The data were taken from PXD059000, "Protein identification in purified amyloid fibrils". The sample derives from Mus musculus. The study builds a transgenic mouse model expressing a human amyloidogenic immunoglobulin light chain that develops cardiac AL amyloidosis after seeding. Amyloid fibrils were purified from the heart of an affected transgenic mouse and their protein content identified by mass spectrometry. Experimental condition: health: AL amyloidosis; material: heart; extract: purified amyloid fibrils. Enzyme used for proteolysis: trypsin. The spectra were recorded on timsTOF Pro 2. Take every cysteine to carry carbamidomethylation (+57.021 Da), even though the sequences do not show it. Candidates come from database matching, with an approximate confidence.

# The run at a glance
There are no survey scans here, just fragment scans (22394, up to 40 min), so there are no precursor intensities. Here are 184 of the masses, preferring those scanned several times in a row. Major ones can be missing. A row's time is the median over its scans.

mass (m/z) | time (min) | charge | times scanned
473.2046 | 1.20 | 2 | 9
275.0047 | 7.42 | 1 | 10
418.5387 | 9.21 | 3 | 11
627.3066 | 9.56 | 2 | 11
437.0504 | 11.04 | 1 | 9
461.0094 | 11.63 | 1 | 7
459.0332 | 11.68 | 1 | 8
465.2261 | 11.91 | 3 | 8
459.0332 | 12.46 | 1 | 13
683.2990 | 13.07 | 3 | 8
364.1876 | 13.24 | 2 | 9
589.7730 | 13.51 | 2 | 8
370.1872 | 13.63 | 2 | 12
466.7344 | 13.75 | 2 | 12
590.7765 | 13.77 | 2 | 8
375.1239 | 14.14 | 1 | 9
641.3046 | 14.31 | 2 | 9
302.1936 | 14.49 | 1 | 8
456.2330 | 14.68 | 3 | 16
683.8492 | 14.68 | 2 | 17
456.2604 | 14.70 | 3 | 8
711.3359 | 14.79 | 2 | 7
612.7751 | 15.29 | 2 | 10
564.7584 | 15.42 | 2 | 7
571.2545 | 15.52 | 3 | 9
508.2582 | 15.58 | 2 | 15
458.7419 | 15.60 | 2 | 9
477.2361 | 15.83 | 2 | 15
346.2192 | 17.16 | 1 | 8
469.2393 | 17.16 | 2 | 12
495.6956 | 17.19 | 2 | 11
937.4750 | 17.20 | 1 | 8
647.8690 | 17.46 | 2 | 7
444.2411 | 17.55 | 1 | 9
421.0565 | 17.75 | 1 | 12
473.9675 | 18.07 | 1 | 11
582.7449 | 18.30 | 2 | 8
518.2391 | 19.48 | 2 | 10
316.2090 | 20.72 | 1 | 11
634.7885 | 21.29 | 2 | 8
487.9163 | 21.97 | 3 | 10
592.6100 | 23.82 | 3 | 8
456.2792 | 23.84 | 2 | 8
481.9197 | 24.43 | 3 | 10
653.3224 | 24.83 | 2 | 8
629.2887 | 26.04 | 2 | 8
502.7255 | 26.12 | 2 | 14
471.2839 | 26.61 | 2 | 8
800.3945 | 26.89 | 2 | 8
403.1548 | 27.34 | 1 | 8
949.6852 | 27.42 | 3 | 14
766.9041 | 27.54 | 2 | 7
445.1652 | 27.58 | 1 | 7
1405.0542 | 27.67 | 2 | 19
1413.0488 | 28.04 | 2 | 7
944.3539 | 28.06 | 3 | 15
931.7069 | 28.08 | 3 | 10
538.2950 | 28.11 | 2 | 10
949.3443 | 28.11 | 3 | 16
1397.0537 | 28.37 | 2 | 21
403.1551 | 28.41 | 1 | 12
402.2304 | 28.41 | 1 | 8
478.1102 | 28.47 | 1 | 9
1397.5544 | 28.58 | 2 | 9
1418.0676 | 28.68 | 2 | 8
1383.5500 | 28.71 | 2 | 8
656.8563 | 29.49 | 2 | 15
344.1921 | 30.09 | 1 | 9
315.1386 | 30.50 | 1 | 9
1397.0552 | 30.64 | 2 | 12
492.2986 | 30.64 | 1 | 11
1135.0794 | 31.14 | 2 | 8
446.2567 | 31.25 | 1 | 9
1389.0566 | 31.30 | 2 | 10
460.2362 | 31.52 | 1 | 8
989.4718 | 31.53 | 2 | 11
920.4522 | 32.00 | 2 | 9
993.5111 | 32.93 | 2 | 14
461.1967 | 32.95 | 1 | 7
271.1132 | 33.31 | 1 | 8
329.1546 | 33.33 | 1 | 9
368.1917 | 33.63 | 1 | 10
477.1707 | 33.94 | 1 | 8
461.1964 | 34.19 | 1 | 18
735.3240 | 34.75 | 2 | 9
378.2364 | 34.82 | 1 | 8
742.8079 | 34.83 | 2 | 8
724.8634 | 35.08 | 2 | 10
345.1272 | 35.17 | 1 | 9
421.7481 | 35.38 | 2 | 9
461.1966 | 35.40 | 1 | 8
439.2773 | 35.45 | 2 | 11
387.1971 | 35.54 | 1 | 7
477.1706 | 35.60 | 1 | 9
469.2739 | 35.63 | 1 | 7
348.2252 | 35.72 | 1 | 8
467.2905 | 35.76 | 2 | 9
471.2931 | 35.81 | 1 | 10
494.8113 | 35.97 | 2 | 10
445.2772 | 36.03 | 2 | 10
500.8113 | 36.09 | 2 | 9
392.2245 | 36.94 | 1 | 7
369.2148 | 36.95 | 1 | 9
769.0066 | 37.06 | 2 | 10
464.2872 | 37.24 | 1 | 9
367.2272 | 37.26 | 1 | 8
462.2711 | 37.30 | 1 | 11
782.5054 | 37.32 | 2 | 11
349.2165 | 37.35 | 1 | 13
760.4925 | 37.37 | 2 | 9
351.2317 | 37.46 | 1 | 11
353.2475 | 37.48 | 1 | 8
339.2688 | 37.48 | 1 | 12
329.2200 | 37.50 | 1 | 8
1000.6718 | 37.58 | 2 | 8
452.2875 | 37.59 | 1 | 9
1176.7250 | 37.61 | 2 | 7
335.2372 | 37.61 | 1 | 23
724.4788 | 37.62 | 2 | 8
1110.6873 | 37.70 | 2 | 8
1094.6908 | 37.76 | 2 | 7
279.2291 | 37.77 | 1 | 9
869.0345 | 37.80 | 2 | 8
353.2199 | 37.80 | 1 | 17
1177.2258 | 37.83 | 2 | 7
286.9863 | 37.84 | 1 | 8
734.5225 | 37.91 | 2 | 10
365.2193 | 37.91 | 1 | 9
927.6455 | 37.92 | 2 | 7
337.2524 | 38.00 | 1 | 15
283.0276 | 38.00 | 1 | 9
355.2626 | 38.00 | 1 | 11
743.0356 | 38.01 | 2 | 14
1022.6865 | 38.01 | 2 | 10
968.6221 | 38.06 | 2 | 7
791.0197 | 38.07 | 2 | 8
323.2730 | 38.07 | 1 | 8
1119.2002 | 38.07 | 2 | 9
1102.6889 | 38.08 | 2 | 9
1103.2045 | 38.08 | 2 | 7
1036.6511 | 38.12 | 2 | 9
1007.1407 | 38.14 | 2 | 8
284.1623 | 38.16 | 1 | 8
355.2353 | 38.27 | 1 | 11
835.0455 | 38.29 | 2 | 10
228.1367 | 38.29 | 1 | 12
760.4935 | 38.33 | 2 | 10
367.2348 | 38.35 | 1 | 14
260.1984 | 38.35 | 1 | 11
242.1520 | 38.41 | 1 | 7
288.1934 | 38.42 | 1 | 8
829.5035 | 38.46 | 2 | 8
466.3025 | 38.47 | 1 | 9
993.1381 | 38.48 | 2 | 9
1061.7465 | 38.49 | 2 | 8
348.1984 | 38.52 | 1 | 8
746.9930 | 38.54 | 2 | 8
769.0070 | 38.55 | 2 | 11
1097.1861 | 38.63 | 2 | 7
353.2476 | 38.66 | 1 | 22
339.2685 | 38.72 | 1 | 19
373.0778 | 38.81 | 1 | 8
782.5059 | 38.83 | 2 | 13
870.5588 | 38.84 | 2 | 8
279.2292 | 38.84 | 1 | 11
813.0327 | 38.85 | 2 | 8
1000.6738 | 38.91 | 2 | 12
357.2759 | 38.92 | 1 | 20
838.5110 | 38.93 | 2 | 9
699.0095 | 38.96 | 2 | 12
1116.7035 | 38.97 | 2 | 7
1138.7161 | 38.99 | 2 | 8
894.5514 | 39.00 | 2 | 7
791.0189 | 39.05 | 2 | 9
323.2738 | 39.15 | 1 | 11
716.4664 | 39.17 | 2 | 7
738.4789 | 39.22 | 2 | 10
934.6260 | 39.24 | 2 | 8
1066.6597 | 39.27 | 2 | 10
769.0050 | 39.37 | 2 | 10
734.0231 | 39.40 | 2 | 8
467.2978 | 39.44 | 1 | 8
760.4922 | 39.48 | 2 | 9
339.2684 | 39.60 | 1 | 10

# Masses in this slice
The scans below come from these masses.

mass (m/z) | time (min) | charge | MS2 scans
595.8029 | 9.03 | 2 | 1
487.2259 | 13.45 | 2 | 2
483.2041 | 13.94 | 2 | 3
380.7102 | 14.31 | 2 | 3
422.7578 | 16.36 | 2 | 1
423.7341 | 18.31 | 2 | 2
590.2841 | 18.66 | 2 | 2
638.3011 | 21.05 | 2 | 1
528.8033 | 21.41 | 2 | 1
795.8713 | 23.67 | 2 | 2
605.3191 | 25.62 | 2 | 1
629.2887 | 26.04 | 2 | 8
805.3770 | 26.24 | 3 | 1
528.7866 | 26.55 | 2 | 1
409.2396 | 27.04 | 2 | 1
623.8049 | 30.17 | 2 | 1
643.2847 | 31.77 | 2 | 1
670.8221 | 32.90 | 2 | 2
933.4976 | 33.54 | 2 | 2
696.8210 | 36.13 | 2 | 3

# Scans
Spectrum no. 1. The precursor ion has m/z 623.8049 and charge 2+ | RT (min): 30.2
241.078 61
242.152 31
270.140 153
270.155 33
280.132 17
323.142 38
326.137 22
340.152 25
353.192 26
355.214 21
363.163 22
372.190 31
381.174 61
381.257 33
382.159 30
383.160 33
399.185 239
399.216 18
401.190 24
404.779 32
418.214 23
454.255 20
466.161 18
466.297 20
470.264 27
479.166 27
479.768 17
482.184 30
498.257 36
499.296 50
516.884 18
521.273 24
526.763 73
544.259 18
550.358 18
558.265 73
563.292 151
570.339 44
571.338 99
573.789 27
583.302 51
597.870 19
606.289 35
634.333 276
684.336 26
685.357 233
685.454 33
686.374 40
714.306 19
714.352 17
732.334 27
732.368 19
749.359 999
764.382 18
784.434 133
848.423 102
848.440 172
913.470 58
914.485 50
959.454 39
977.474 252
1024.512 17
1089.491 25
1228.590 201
Explained peaks: y(4) at 563.29, y(5) +A at 634.33, y(6) +D at 749.36, y(7) +V at 848.42, y(8) +E at 977.47, b(2) +[Formyl]-IQ at 270.14, b(3) +E at 399.19, b(4) +V at 498.26, y(3)-NH3 at 418.21, y(4)-CH4SO at 499.30, y(6)-CH4SO at 685.36, y(6)-NH3 at 732.33, y(8)-CH4SO at 913.47, y(8)-H2O at 959.45, y(9)-H2O^2 at 544.26, b(3)-H2O at 381.17, b(3)-NH3 at 382.16, a(2) at 242.15
Best hit: [Formyl]-IQEVDAQM[Oxidation]LR [75%] / something else [25%]

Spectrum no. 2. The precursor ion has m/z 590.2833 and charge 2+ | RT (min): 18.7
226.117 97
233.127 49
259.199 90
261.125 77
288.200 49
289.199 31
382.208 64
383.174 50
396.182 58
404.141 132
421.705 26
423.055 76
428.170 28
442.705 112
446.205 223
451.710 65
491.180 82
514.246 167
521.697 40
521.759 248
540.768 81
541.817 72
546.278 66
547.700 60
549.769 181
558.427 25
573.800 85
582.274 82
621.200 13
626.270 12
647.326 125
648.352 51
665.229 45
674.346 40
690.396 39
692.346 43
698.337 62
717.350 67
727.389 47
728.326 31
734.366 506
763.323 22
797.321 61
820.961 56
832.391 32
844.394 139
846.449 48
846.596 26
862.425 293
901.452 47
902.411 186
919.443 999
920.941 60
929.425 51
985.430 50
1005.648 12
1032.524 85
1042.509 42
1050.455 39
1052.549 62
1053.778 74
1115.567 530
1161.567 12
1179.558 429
Explained peaks: y(2) +IR at 288.20, y(4) +EE at 546.28, y(5) +T at 647.33, y(6) +S at 734.37, y(7) +Q at 862.43, y(8) +G at 919.44, y(9) +L at 1032.52, b(2) +M[Oxidation]L at 261.13, b(4) +GQ at 446.21, b(7) +STE at 763.32, y(6)-NH3 at 717.35, y(8)-NH3 at 902.41, y(8)-NH3^2 at 451.71, b(4)-CH4SO at 382.21, a(2) at 233.13, prec at 1179.56
Best hit: M[Oxidation]LGQSTEEIR [99%]

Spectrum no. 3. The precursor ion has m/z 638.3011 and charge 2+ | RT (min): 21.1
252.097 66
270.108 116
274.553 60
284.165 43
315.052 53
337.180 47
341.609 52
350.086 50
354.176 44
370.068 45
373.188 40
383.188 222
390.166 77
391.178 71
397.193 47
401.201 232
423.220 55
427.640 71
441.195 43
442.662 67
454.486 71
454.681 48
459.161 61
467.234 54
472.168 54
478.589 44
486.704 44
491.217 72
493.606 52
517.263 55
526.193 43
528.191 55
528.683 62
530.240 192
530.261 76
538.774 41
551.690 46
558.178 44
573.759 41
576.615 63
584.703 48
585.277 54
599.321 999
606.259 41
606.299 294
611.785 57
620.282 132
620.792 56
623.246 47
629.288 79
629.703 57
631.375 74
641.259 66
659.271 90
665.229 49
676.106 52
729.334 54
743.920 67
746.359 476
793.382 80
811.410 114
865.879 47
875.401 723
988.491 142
Explained peaks: y(5) at 599.32, y(6) +M[Oxidation] at 746.36, y(7) +E at 875.40, y(8) +I at 988.49, b(4) at 401.20, b(5) +E at 530.24, y(6)-NH3 at 729.33, b(3)-H2O at 270.11, b(4)-H2O at 383.19, b(6)-H2O at 659.27, prec-CH4SO^2 at 606.30, prec-H2O^2 at 629.29, int. PQQ at 354.18, int. IEM[Oxidation] at 390.17, int. TIEM[Oxidation] at 491.22
Best hit: [Formyl]-ASTIEM[Oxidation]PQQAR [35%] / something else [65%]

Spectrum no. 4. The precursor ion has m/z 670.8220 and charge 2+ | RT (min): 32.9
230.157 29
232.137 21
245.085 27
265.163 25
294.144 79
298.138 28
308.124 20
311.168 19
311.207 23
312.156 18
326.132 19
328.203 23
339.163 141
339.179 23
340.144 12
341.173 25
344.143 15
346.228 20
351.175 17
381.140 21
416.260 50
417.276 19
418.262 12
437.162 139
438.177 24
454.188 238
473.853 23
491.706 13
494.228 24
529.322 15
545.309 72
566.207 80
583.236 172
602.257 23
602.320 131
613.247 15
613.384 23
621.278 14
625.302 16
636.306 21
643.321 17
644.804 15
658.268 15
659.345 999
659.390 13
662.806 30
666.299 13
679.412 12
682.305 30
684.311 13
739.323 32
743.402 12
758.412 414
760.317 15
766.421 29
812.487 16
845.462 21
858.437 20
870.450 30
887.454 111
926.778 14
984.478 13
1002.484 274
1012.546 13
Explained peaks: y(2) +GR at 232.14, y(4) +AL at 416.26, y(5) +E at 545.31, y(6) +G at 602.32, y(7) +G at 659.35, y(8) +V at 758.41, y(9) +E at 887.45, y(10) +D at 1002.48, b(3) +[Formyl]-VNP at 339.16, b(4) +D at 454.19, b(5) +E at 583.24, b(6) +V at 682.31, b(7) +G at 739.32, y(3)-NH3 at 328.20, y(10)-H2O at 984.48, b(4)-NH3 at 437.16, b(5)-NH3 at 566.21, a(3) at 311.17, int. DEV-H2O at 326.13, int. DEV at 344.14
Best hit: [Formyl]-VNPDEVGGEALGR [85%] / something else [15%]

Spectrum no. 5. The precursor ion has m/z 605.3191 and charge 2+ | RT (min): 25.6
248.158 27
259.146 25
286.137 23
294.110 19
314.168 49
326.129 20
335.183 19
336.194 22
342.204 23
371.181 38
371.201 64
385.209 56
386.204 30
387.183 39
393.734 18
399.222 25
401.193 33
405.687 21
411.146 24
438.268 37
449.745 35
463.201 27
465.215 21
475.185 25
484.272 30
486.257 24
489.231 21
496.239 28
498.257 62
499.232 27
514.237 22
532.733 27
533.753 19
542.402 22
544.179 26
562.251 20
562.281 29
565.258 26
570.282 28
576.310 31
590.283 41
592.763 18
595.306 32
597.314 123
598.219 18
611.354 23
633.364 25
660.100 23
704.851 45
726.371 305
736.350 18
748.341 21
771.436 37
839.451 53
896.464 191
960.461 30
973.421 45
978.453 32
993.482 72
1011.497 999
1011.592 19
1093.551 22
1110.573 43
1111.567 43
Explained peaks: y(2) +TK at 248.16, y(4) +YS at 498.26, y(5) +V at 597.31, y(6) +E at 726.37, y(7) +I at 839.45, y(8) +G at 896.46, y(9) +D at 1011.50, y(10) +V at 1110.57, b(3) +VVD at 314.17, b(5) +GI at 484.27, y(9)-H2O at 993.48, y(10)-NH3 at 1093.55, b(6)-H2O at 595.31, int. DGI at 286.14, int. GIEV at 399.22, y(10) 13C at 1111.57
Best hit: VVDGIEVYSTK [99%]

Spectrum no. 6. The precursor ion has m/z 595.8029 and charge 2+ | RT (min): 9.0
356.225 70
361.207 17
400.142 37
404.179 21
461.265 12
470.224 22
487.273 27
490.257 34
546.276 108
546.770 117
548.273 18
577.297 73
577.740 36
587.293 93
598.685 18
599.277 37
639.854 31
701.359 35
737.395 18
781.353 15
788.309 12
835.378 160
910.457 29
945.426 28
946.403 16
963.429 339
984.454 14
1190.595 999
Explained peaks: y(4) at 490.26, y(5) +S at 577.30, y(7) +EE at 835.38, y(8) +Q at 963.43, y(9)^2 +K at 546.28, b(3) +VKQ at 356.23, b(6) +EES at 701.36, y(8)-H2O at 945.43, y(8)-NH3 at 946.40, prec-NH3^2 at 587.29, prec at 1190.60
Best hit: VKQEESESVR [98%]

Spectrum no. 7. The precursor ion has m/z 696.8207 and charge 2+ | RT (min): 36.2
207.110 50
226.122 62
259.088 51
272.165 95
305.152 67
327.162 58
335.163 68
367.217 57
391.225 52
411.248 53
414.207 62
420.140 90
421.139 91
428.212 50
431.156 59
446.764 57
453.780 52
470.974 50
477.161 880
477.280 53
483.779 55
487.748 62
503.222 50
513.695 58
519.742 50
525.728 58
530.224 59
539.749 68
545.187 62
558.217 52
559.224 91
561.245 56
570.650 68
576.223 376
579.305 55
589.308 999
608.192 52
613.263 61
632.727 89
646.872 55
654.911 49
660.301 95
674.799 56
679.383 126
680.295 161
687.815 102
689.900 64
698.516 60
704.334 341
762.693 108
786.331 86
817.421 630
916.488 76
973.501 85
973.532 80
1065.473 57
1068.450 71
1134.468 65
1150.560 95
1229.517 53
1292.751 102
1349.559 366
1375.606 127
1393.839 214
Explained peaks: y(5) at 589.31, y(6) +D at 704.33, y(7) +L at 817.42, y(8) +V at 916.49, y(9) +G at 973.50, b(3) +[Formyl]-FED at 420.14, b(4) +G at 477.16, b(5) +V at 576.22, b(5)-H2O at 558.22, b(7)-H2O at 786.33, prec-H2O^2 at 687.82
Best hit: [Formyl]-FEDGVLDPGYPR [40%] / something else [60%]

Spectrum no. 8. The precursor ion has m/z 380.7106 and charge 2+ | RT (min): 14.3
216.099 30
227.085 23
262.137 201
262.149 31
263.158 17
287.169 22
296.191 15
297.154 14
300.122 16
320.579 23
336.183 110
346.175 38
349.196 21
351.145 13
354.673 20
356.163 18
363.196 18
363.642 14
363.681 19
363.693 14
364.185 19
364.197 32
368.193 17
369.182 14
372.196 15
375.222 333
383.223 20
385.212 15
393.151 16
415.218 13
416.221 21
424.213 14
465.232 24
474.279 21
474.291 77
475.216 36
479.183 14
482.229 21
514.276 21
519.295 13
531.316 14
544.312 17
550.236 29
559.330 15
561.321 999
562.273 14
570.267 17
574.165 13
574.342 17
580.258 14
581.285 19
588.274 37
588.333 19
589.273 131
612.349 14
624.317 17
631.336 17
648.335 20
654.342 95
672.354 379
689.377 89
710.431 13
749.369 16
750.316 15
Explained peaks: y(2) +DK at 262.14, y(3) +I at 375.22, y(4) +V at 474.29, y(5) +S at 561.32, y(6) +Q at 689.38, y(6)-NH3 at 672.35, y(6)-H2O^2 at 336.18, b(4)-H2O at 368.19, prec-NH3^2 at 372.20, int. SVID at 415.22
Best hit: AQSVIDK [95%]

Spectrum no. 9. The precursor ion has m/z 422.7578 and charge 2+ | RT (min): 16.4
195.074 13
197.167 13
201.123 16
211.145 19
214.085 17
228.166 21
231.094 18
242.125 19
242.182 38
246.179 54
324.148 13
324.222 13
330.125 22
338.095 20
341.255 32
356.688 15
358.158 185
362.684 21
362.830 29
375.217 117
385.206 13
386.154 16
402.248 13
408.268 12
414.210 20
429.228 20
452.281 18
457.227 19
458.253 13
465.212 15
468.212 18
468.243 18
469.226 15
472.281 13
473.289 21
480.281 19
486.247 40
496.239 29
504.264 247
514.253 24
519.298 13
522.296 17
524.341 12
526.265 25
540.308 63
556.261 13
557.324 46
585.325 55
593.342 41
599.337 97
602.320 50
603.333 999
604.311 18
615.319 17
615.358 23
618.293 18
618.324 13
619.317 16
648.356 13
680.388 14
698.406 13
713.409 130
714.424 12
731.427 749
Explained peaks: y(2) +VK at 246.18, y(3) +E at 375.22, y(4) +E at 504.26, y(5) +V at 603.33, y(6) +K at 731.43, b(2) +LK at 242.18, b(3) +V at 341.26, b(5) +EE at 599.34, b(6) +V at 698.41, y(5)-H2O at 585.33, y(6)-H2O at 713.41, b(4)-H2O at 452.28, b(6)-H2O at 680.39, int. VEE at 358.16, int. VEEV at 457.23
Best hit: LKVEEVK [98%]

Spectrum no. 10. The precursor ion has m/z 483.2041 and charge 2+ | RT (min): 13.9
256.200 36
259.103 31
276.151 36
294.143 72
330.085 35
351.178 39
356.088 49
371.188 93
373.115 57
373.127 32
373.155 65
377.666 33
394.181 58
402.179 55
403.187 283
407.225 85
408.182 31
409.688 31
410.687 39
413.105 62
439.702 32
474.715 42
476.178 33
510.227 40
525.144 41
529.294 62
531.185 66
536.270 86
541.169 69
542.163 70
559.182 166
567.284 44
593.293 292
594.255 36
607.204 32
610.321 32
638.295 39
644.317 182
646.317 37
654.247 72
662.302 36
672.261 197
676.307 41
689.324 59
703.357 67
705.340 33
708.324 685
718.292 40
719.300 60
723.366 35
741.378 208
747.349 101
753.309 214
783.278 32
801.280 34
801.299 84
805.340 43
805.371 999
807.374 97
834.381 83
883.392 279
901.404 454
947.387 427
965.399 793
Explained peaks: y(2) +M[Oxidation]K at 294.14, y(3) +I at 407.23, y(4) +E at 536.27, y(5) +G at 593.29, y(6) +D at 708.32, y(7) +P at 805.37, y(7)^2 at 403.19, b(3) +CPD at 373.12, b(5) +GE at 559.18, b(6) +I at 672.26, y(5)-CH4SO at 529.29, y(6)-CH4SO at 644.32, y(7)-CH4SO at 741.38, y(7)-CH4SO^2 at 371.19, y(7)-H2O^2 at 394.18, b(5)-H2O at 541.17, b(6)-H2O at 654.25, b(7)-H2O at 801.30, a(5) at 531.19, prec at 965.40
Best hit: CPDGEIM[Oxidation]K [99%]

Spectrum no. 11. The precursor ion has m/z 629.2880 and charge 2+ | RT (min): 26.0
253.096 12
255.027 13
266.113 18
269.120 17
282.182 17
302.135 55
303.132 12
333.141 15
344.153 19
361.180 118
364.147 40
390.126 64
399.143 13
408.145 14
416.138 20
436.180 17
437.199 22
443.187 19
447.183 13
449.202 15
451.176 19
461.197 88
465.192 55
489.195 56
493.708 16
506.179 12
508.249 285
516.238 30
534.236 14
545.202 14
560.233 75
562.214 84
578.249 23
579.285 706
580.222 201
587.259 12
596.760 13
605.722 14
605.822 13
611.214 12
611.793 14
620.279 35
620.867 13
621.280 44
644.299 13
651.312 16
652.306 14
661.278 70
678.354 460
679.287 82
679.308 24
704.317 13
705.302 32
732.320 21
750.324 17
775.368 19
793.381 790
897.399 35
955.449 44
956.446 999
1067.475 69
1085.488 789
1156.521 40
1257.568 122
Explained peaks: y(3) +GER at 361.18, y(4) +F at 508.25, y(5) +A at 579.29, y(6) +V at 678.35, y(7) +D at 793.38, y(8) +Y at 956.45, y(9) +E at 1085.49, y(10) +A at 1156.52, b(3) +TAE at 302.14, b(4) +Y at 465.19, b(5) +D at 580.22, b(6) +V at 679.29, b(7) +A at 750.32, b(8) +F at 897.40, y(3)-NH3 at 344.15, y(7)-H2O at 775.37, y(9)-H2O at 1067.48, y(9)-H2O^2 at 534.24, b(4)-H2O at 447.18, b(5)-H2O at 562.21, b(6)-H2O at 661.28, b(7)-H2O at 732.32, a(4) at 437.20, prec-H2O^2 at 620.28, prec at 1257.57, int. AEY at 364.15, int. YDVA at 449.20
Best hit: TAEYDVAFGER [99%]

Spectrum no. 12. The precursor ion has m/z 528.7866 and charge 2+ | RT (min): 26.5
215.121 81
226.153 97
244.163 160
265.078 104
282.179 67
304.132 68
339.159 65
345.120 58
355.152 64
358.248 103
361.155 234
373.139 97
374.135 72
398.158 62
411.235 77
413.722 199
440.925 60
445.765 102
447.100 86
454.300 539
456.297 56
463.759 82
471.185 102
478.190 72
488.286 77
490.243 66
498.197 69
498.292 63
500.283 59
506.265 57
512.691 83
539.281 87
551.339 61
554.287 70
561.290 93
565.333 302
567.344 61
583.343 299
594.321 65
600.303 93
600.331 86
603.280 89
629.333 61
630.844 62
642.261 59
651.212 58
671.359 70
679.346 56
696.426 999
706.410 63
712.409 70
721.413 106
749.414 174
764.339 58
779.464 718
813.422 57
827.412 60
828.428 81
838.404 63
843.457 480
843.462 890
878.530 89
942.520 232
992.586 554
Explained peaks: y(2) +PK at 244.16, y(4) +PL at 454.30, y(5) +E at 583.34, y(6) +I at 696.43, y(7) +M[Oxidation] at 843.46, y(8) +V at 942.52, y(9)^2 +G at 500.28, b(4) at 361.16, b(6) +IE at 603.28, b(8) +PL at 813.42, y(2)-H2O at 226.15, y(5)-H2O at 565.33, y(7)-CH4SO at 779.46, y(7)-NH3^2 at 413.72, y(8)-CH4SO at 878.53, b(6)-CH4SO at 539.28, b(8)-CH4SO at 749.41, int. GVM[Oxidation] at 304.13
Best hit: GGVM[Oxidation]IEPLPK [99%]

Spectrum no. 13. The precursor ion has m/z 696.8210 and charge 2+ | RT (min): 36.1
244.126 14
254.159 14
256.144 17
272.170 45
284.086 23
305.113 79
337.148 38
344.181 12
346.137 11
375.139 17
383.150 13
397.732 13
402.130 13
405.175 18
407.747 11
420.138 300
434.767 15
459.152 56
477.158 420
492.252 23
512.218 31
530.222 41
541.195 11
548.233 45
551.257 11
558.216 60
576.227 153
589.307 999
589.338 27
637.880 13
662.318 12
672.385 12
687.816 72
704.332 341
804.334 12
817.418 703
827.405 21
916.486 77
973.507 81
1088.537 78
Explained peaks: y(2) +PR at 272.17, y(4) +GY at 492.25, y(5) +P at 589.31, y(6) +D at 704.33, y(7) +L at 817.42, y(8) +V at 916.49, y(9) +G at 973.51, y(10) +D at 1088.54, b(2) +[Formyl]-FE at 305.11, b(3) +D at 420.14, b(4) +G at 477.16, b(5) +V at 576.23, b(7) +LD at 804.33, y(2)-H2O at 254.16, b(3)-H2O at 402.13, b(4)-H2O at 459.15, b(5)-H2O at 558.22, a(5) at 548.23, prec-H2O^2 at 687.82
Best hit: [Formyl]-FEDGVLDPGYPR [90%]

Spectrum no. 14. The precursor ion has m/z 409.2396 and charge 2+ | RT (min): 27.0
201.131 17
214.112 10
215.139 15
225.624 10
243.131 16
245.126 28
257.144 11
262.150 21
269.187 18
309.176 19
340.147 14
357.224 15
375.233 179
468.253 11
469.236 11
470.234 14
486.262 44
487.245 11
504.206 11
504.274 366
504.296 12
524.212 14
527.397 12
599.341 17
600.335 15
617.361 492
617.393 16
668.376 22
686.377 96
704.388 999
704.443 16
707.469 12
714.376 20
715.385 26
Explained peaks: y(2) +SR at 262.15, y(3) +I at 375.23, y(4) +E at 504.27, y(5) +L at 617.36, y(6) +S at 704.39, y(2)-NH3 at 245.13, y(3)-H2O at 357.22, y(4)-H2O at 486.26, y(4)-NH3 at 487.25, y(5)-H2O at 599.34, y(5)-NH3 at 600.34, y(6)-H2O at 686.38, int. LE-CO at 215.14, int. LE at 243.13
Best hit: LSLEISR [98%]

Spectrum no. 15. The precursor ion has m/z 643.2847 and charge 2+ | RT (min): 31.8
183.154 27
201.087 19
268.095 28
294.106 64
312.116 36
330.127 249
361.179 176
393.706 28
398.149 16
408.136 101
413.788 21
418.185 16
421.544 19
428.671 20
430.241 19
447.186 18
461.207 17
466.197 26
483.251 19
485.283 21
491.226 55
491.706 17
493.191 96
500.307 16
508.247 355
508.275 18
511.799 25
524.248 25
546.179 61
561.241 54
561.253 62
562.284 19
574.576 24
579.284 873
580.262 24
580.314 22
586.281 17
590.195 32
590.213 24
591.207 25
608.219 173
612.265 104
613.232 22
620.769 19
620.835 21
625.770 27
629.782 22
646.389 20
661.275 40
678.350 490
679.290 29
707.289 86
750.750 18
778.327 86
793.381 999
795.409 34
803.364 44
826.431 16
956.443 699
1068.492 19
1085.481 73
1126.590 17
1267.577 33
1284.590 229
Relative to scan 11, the neutral mass is about 27.99 Da heavier. Recurring here: that scan's y(3), y(4), y(5), y(6), y(7), y(8) and y(9). Moved by the same mass: that scan's b(3) to 330.13, b(4) to 493.19, b(5) to 608.22, b(6) to 707.29, b(7) to 778.33.
Explained peaks: y(3) +GER at 361.18, y(4) +F at 508.25, y(5) +A at 579.28, y(6) +V at 678.35, y(7) +D at 793.38, y(8) +Y at 956.44, y(9) +E at 1085.48, b(2) +[Formyl]-TA at 201.09, b(3) +E at 330.13, b(4) +Y at 493.19, b(5) +D at 608.22, b(6) +V at 707.29, b(7) +A at 778.33, y(4)-NH3 at 491.23, b(3)-H2O at 312.12, b(5)-H2O at 590.21, a(6) at 679.29, int. EYD at 408.14
Best hit: [Formyl]-TAEYDVAFGER [90%]

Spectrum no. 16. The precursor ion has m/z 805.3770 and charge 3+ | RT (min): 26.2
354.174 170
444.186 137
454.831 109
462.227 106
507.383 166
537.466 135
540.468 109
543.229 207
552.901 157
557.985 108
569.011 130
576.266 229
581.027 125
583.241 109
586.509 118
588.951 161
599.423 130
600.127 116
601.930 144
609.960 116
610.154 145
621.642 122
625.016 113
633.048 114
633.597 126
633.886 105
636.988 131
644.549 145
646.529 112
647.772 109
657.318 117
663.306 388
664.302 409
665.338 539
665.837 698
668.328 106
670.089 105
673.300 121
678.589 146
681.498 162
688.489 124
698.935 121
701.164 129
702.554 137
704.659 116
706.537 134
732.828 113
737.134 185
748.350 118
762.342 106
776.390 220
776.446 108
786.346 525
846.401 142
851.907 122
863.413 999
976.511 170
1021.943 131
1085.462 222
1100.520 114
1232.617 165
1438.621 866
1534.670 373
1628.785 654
Explained peaks: y(4) at 462.23, y(5) +N at 576.27, y(6) +S at 663.31, y(7) +I at 776.39, y(8) +S at 863.41, y(9) +I at 976.51, y(11) +QQ at 1232.62, y(12)^2 +P at 665.34, y(15) +PDS at 1628.79, b(4) at 444.19, b(7) +LDN at 786.35, b(10) +PDS at 1085.46, b(13) +PQQ at 1438.62, y(8)-NH3 at 846.40, b(14)-NH3 at 1534.67, int. PQQ at 354.17, y(12)^2 13C at 665.84
Best hit: M[Oxidation]APQLDNPDSPQQISISNSEAR [90%]

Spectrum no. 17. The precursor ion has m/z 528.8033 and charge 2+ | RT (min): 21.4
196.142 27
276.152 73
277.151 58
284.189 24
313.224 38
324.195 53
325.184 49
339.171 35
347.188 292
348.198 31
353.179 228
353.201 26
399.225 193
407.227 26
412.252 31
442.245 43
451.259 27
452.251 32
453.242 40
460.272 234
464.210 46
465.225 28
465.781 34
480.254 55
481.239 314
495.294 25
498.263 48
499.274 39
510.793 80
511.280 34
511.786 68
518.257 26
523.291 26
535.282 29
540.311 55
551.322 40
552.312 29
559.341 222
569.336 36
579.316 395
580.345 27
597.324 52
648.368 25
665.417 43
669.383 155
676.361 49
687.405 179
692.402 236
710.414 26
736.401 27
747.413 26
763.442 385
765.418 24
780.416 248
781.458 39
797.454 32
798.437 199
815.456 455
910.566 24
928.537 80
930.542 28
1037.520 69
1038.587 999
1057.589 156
Explained peaks: y(2) +KE at 276.15, y(3) +A at 347.19, y(4) +I at 460.27, y(5) +V at 559.34, y(6) +Q at 687.41, y(7) +Q at 815.46, y(8) +L at 928.54, b(4) at 498.26, b(5) +V at 597.32, b(6) +I at 710.41, b(7) +A at 781.46, y(6)-H2O at 669.38, y(7)-NH3 at 798.44, y(7)-H2O^2 at 399.23, b(3)-NH3 at 353.18, b(4)-H2O at 480.25, b(4)-NH3 at 481.24, b(5)-H2O at 579.32, b(6)-H2O at 692.40, b(7)-H2O at 763.44, a(5) at 569.34, int. QVIA at 412.25
Best hit: QLQQVIAKE [99%]

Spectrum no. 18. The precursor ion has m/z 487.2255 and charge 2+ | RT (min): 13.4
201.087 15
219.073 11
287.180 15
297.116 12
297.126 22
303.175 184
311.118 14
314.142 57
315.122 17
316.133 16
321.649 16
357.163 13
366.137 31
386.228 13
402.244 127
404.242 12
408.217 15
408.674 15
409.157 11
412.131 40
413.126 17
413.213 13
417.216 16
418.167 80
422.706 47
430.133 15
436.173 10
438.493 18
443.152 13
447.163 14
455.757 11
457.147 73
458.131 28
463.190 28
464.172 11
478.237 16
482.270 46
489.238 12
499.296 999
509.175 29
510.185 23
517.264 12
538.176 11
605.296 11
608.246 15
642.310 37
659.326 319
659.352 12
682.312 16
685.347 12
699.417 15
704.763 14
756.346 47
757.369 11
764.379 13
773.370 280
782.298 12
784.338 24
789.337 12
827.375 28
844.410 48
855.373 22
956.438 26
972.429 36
Explained peaks: y(3) +GAR at 303.18, y(4) +V at 402.24, y(5) +P at 499.30, y(6) +C at 659.33, y(7) +N at 773.37, y(8) +A at 844.41, y(8)^2 at 422.71, b(2) +EA at 201.09, y(5)-NH3 at 482.27, y(6)-NH3^2 at 321.65, y(7)-NH3 at 756.35, y(8)-NH3 at 827.38, b(3)-H2O at 297.12, b(4)-H2O at 457.15, b(4)-NH3 at 458.13
Best hit: EANCPVGAR [99%]

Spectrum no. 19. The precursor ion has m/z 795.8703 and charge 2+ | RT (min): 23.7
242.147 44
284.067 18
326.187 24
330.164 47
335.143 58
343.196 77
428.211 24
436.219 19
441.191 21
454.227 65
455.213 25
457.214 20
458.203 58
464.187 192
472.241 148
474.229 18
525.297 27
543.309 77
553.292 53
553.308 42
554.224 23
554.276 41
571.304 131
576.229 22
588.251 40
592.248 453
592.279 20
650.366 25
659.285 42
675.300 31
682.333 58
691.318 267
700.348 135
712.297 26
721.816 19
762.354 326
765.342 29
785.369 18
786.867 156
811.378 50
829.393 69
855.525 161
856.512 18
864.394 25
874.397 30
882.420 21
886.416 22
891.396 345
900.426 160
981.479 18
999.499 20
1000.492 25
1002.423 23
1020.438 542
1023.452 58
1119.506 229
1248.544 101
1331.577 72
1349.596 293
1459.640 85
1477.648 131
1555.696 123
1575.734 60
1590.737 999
Explained peaks: y(3) +ECR at 464.19, y(4) +Q at 592.25, y(5) +V at 691.32, y(6) +A at 762.35, y(7) +E at 891.40, y(8) +E at 1020.44, y(9) +V at 1119.51, y(10) +E at 1248.54, y(11) +T at 1349.60, y(11)^2 at 675.30, y(12) +Q at 1477.65, b(2) +LQ at 242.15, b(3) +T at 343.20, b(4) +E at 472.24, b(5) +V at 571.30, b(6) +E at 700.35, b(7) +E at 829.39, b(8) +A at 900.43, b(9) +V at 999.50, y(8)-H2O at 1002.42, y(11)-H2O at 1331.58, y(12)-H2O at 1459.64, b(4)-H2O at 454.23, b(4)-NH3 at 455.21, b(5)-H2O at 553.29, b(5)-NH3 at 554.28, b(6)-H2O at 682.33, b(7)-H2O at 811.38, b(8)-H2O at 882.42, b(9)-H2O at 981.48, a(5) at 543.31, prec-H2O^2 at 786.87, prec at 1590.74, int. TEV at 330.16, int. EAVQ at 428.21
Best hit: LQTEVEEAVQECR [99%]

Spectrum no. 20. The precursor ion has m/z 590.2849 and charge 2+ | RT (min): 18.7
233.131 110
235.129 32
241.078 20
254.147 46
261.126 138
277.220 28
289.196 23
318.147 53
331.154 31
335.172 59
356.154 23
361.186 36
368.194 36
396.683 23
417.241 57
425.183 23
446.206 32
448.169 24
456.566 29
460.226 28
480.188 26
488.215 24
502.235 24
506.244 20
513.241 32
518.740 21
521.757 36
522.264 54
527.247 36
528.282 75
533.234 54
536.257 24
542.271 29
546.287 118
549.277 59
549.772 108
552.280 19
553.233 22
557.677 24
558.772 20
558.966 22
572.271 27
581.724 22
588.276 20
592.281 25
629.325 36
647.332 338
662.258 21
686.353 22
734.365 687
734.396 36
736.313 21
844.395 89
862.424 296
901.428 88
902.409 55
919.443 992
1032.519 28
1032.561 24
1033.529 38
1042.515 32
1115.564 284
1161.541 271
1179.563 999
The same precursor as scan 2 and at about the same time. Recurring here: scan 2's b(2), b(4), y(4), y(5), y(6), y(7), y(8) and y(9).
Explained peaks: y(3) +EIR at 417.24, y(4) +E at 546.29, y(5) +T at 647.33, y(6) +S at 734.37, y(7) +Q at 862.42, y(8) +G at 919.44, y(8)^2 at 460.23, y(9) +L at 1032.52, b(2) +M[Oxidation]L at 261.13, b(3) +G at 318.15, b(4) +Q at 446.21, b(5) +S at 533.23, y(4)-H2O at 528.28, y(5)-H2O at 629.33, y(8)-H2O at 901.43, y(8)-NH3 at 902.41, b(3)-CH4SO at 254.15, a(2) at 233.13, prec at 1179.56
Best hit: M[Oxidation]LGQSTEEIR [99%]

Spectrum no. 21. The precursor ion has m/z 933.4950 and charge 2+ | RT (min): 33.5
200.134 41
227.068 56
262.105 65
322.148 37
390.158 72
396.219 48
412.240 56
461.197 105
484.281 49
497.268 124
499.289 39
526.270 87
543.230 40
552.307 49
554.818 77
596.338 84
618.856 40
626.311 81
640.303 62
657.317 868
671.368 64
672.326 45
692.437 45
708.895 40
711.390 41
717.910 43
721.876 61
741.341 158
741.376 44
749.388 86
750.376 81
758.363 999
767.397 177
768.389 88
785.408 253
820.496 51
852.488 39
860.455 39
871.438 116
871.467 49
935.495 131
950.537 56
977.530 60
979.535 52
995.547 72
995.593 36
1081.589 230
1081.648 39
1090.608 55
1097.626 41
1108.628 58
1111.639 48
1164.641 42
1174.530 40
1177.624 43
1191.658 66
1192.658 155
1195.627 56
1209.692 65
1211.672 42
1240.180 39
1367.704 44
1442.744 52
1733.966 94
Explained peaks: y(2) +EN at 262.11, y(3) +Q at 390.16, y(4) +A at 461.20, y(6) +PV at 657.32, y(7) +T at 758.36, y(8) +I at 871.44, y(10) +PI at 1081.59, y(11) +N at 1195.63, y(13) +AT at 1367.70, b(5) at 499.29, b(7) +AT at 671.37, b(8) +N at 785.41, b(10) +PI at 995.55, b(11) +I at 1108.63, b(12) +T at 1209.69, b(17) at 1733.97, y(6)-NH3 at 640.30, y(7)-NH3 at 741.34, y(11)-H2O at 1177.62, b(6)-H2O at 552.31, b(8)-H2O at 767.40, b(8)-NH3 at 768.39, b(10)-H2O at 977.53, b(11)-H2O at 1090.61, b(12)-H2O at 1191.66, b(12)-NH3 at 1192.66
Best hit: IQASVATNPIITPVAQEN [99%]

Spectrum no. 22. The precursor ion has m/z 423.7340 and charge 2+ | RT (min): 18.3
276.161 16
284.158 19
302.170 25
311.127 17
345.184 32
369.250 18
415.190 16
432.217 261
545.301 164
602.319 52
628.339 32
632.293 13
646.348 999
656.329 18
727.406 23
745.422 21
Explained peaks: y(4) at 432.22, y(5) +I at 545.30, y(6) +T at 646.35, b(3) +IST at 302.17, y(4)-NH3 at 415.19, y(6)-H2O at 628.34, b(3)-H2O at 284.16
Best hit: ISTIERGA [80%] / something else [20%]

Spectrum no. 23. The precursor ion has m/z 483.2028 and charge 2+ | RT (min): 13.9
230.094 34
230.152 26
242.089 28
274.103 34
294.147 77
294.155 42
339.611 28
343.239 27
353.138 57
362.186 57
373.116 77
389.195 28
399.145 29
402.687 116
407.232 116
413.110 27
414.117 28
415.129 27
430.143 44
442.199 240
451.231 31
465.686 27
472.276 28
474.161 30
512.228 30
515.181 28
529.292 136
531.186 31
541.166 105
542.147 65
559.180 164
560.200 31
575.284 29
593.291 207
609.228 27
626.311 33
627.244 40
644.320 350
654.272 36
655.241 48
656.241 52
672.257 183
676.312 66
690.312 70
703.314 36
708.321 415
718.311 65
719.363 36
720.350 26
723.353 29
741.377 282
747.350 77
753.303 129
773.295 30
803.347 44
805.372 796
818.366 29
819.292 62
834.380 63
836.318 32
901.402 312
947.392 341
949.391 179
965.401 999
The same precursor as scan 10 and at about the same time. The peaks in common include scan 10's b(3), b(5), b(6), y(2), y(3), y(5), y(6) and y(7).
Explained peaks: y(2) +M[Oxidation]K at 294.15, y(3) +I at 407.23, y(5) +GE at 593.29, y(6) +D at 708.32, y(7) +P at 805.37, b(3) +CPD at 373.12, b(4) +G at 430.14, b(5) +E at 559.18, b(6) +I at 672.26, b(7) +M[Oxidation] at 819.29, y(4)-CH4SO at 472.28, y(5)-CH4SO at 529.29, y(5)-H2O at 575.28, y(6)-CH4SO at 644.32, y(6)-H2O at 690.31, y(7)-CH4SO at 741.38, b(5)-H2O at 541.17, a(2) at 230.09, a(5) at 531.19, prec at 965.40
Best hit: CPDGEIM[Oxidation]K [99%]

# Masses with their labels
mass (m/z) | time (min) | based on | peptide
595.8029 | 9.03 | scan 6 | VKQEESESVR
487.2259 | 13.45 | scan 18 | EANCPVGAR
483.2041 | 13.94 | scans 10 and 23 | CPDGEIM[Oxidation]K
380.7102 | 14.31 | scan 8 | AQSVIDK
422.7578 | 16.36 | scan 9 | LKVEEVK
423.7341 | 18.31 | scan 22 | ISTIERGA (uncertain)
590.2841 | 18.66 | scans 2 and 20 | M[Oxidation]LGQSTEEIR
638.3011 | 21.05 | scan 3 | [Formyl]-ASTIEM[Oxidation]PQQAR (only a guess)
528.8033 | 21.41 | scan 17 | QLQQVIAKE
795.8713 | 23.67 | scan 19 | LQTEVEEAVQECR
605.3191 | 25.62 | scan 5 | VVDGIEVYSTK
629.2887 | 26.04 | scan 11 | TAEYDVAFGER
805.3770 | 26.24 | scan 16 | M[Oxidation]APQLDNPDSPQQISISNSEAR
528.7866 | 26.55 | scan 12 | GGVM[Oxidation]IEPLPK
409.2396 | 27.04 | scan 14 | LSLEISR
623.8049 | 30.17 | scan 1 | [Formyl]-IQEVDAQM[Oxidation]LR (uncertain)
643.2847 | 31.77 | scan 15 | [Formyl]-TAEYDVAFGER
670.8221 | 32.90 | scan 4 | [Formyl]-VNPDEVGGEALGR
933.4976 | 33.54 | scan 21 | IQASVATNPIITPVAQEN
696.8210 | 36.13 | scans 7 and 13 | [Formyl]-FEDGVLDPGYPR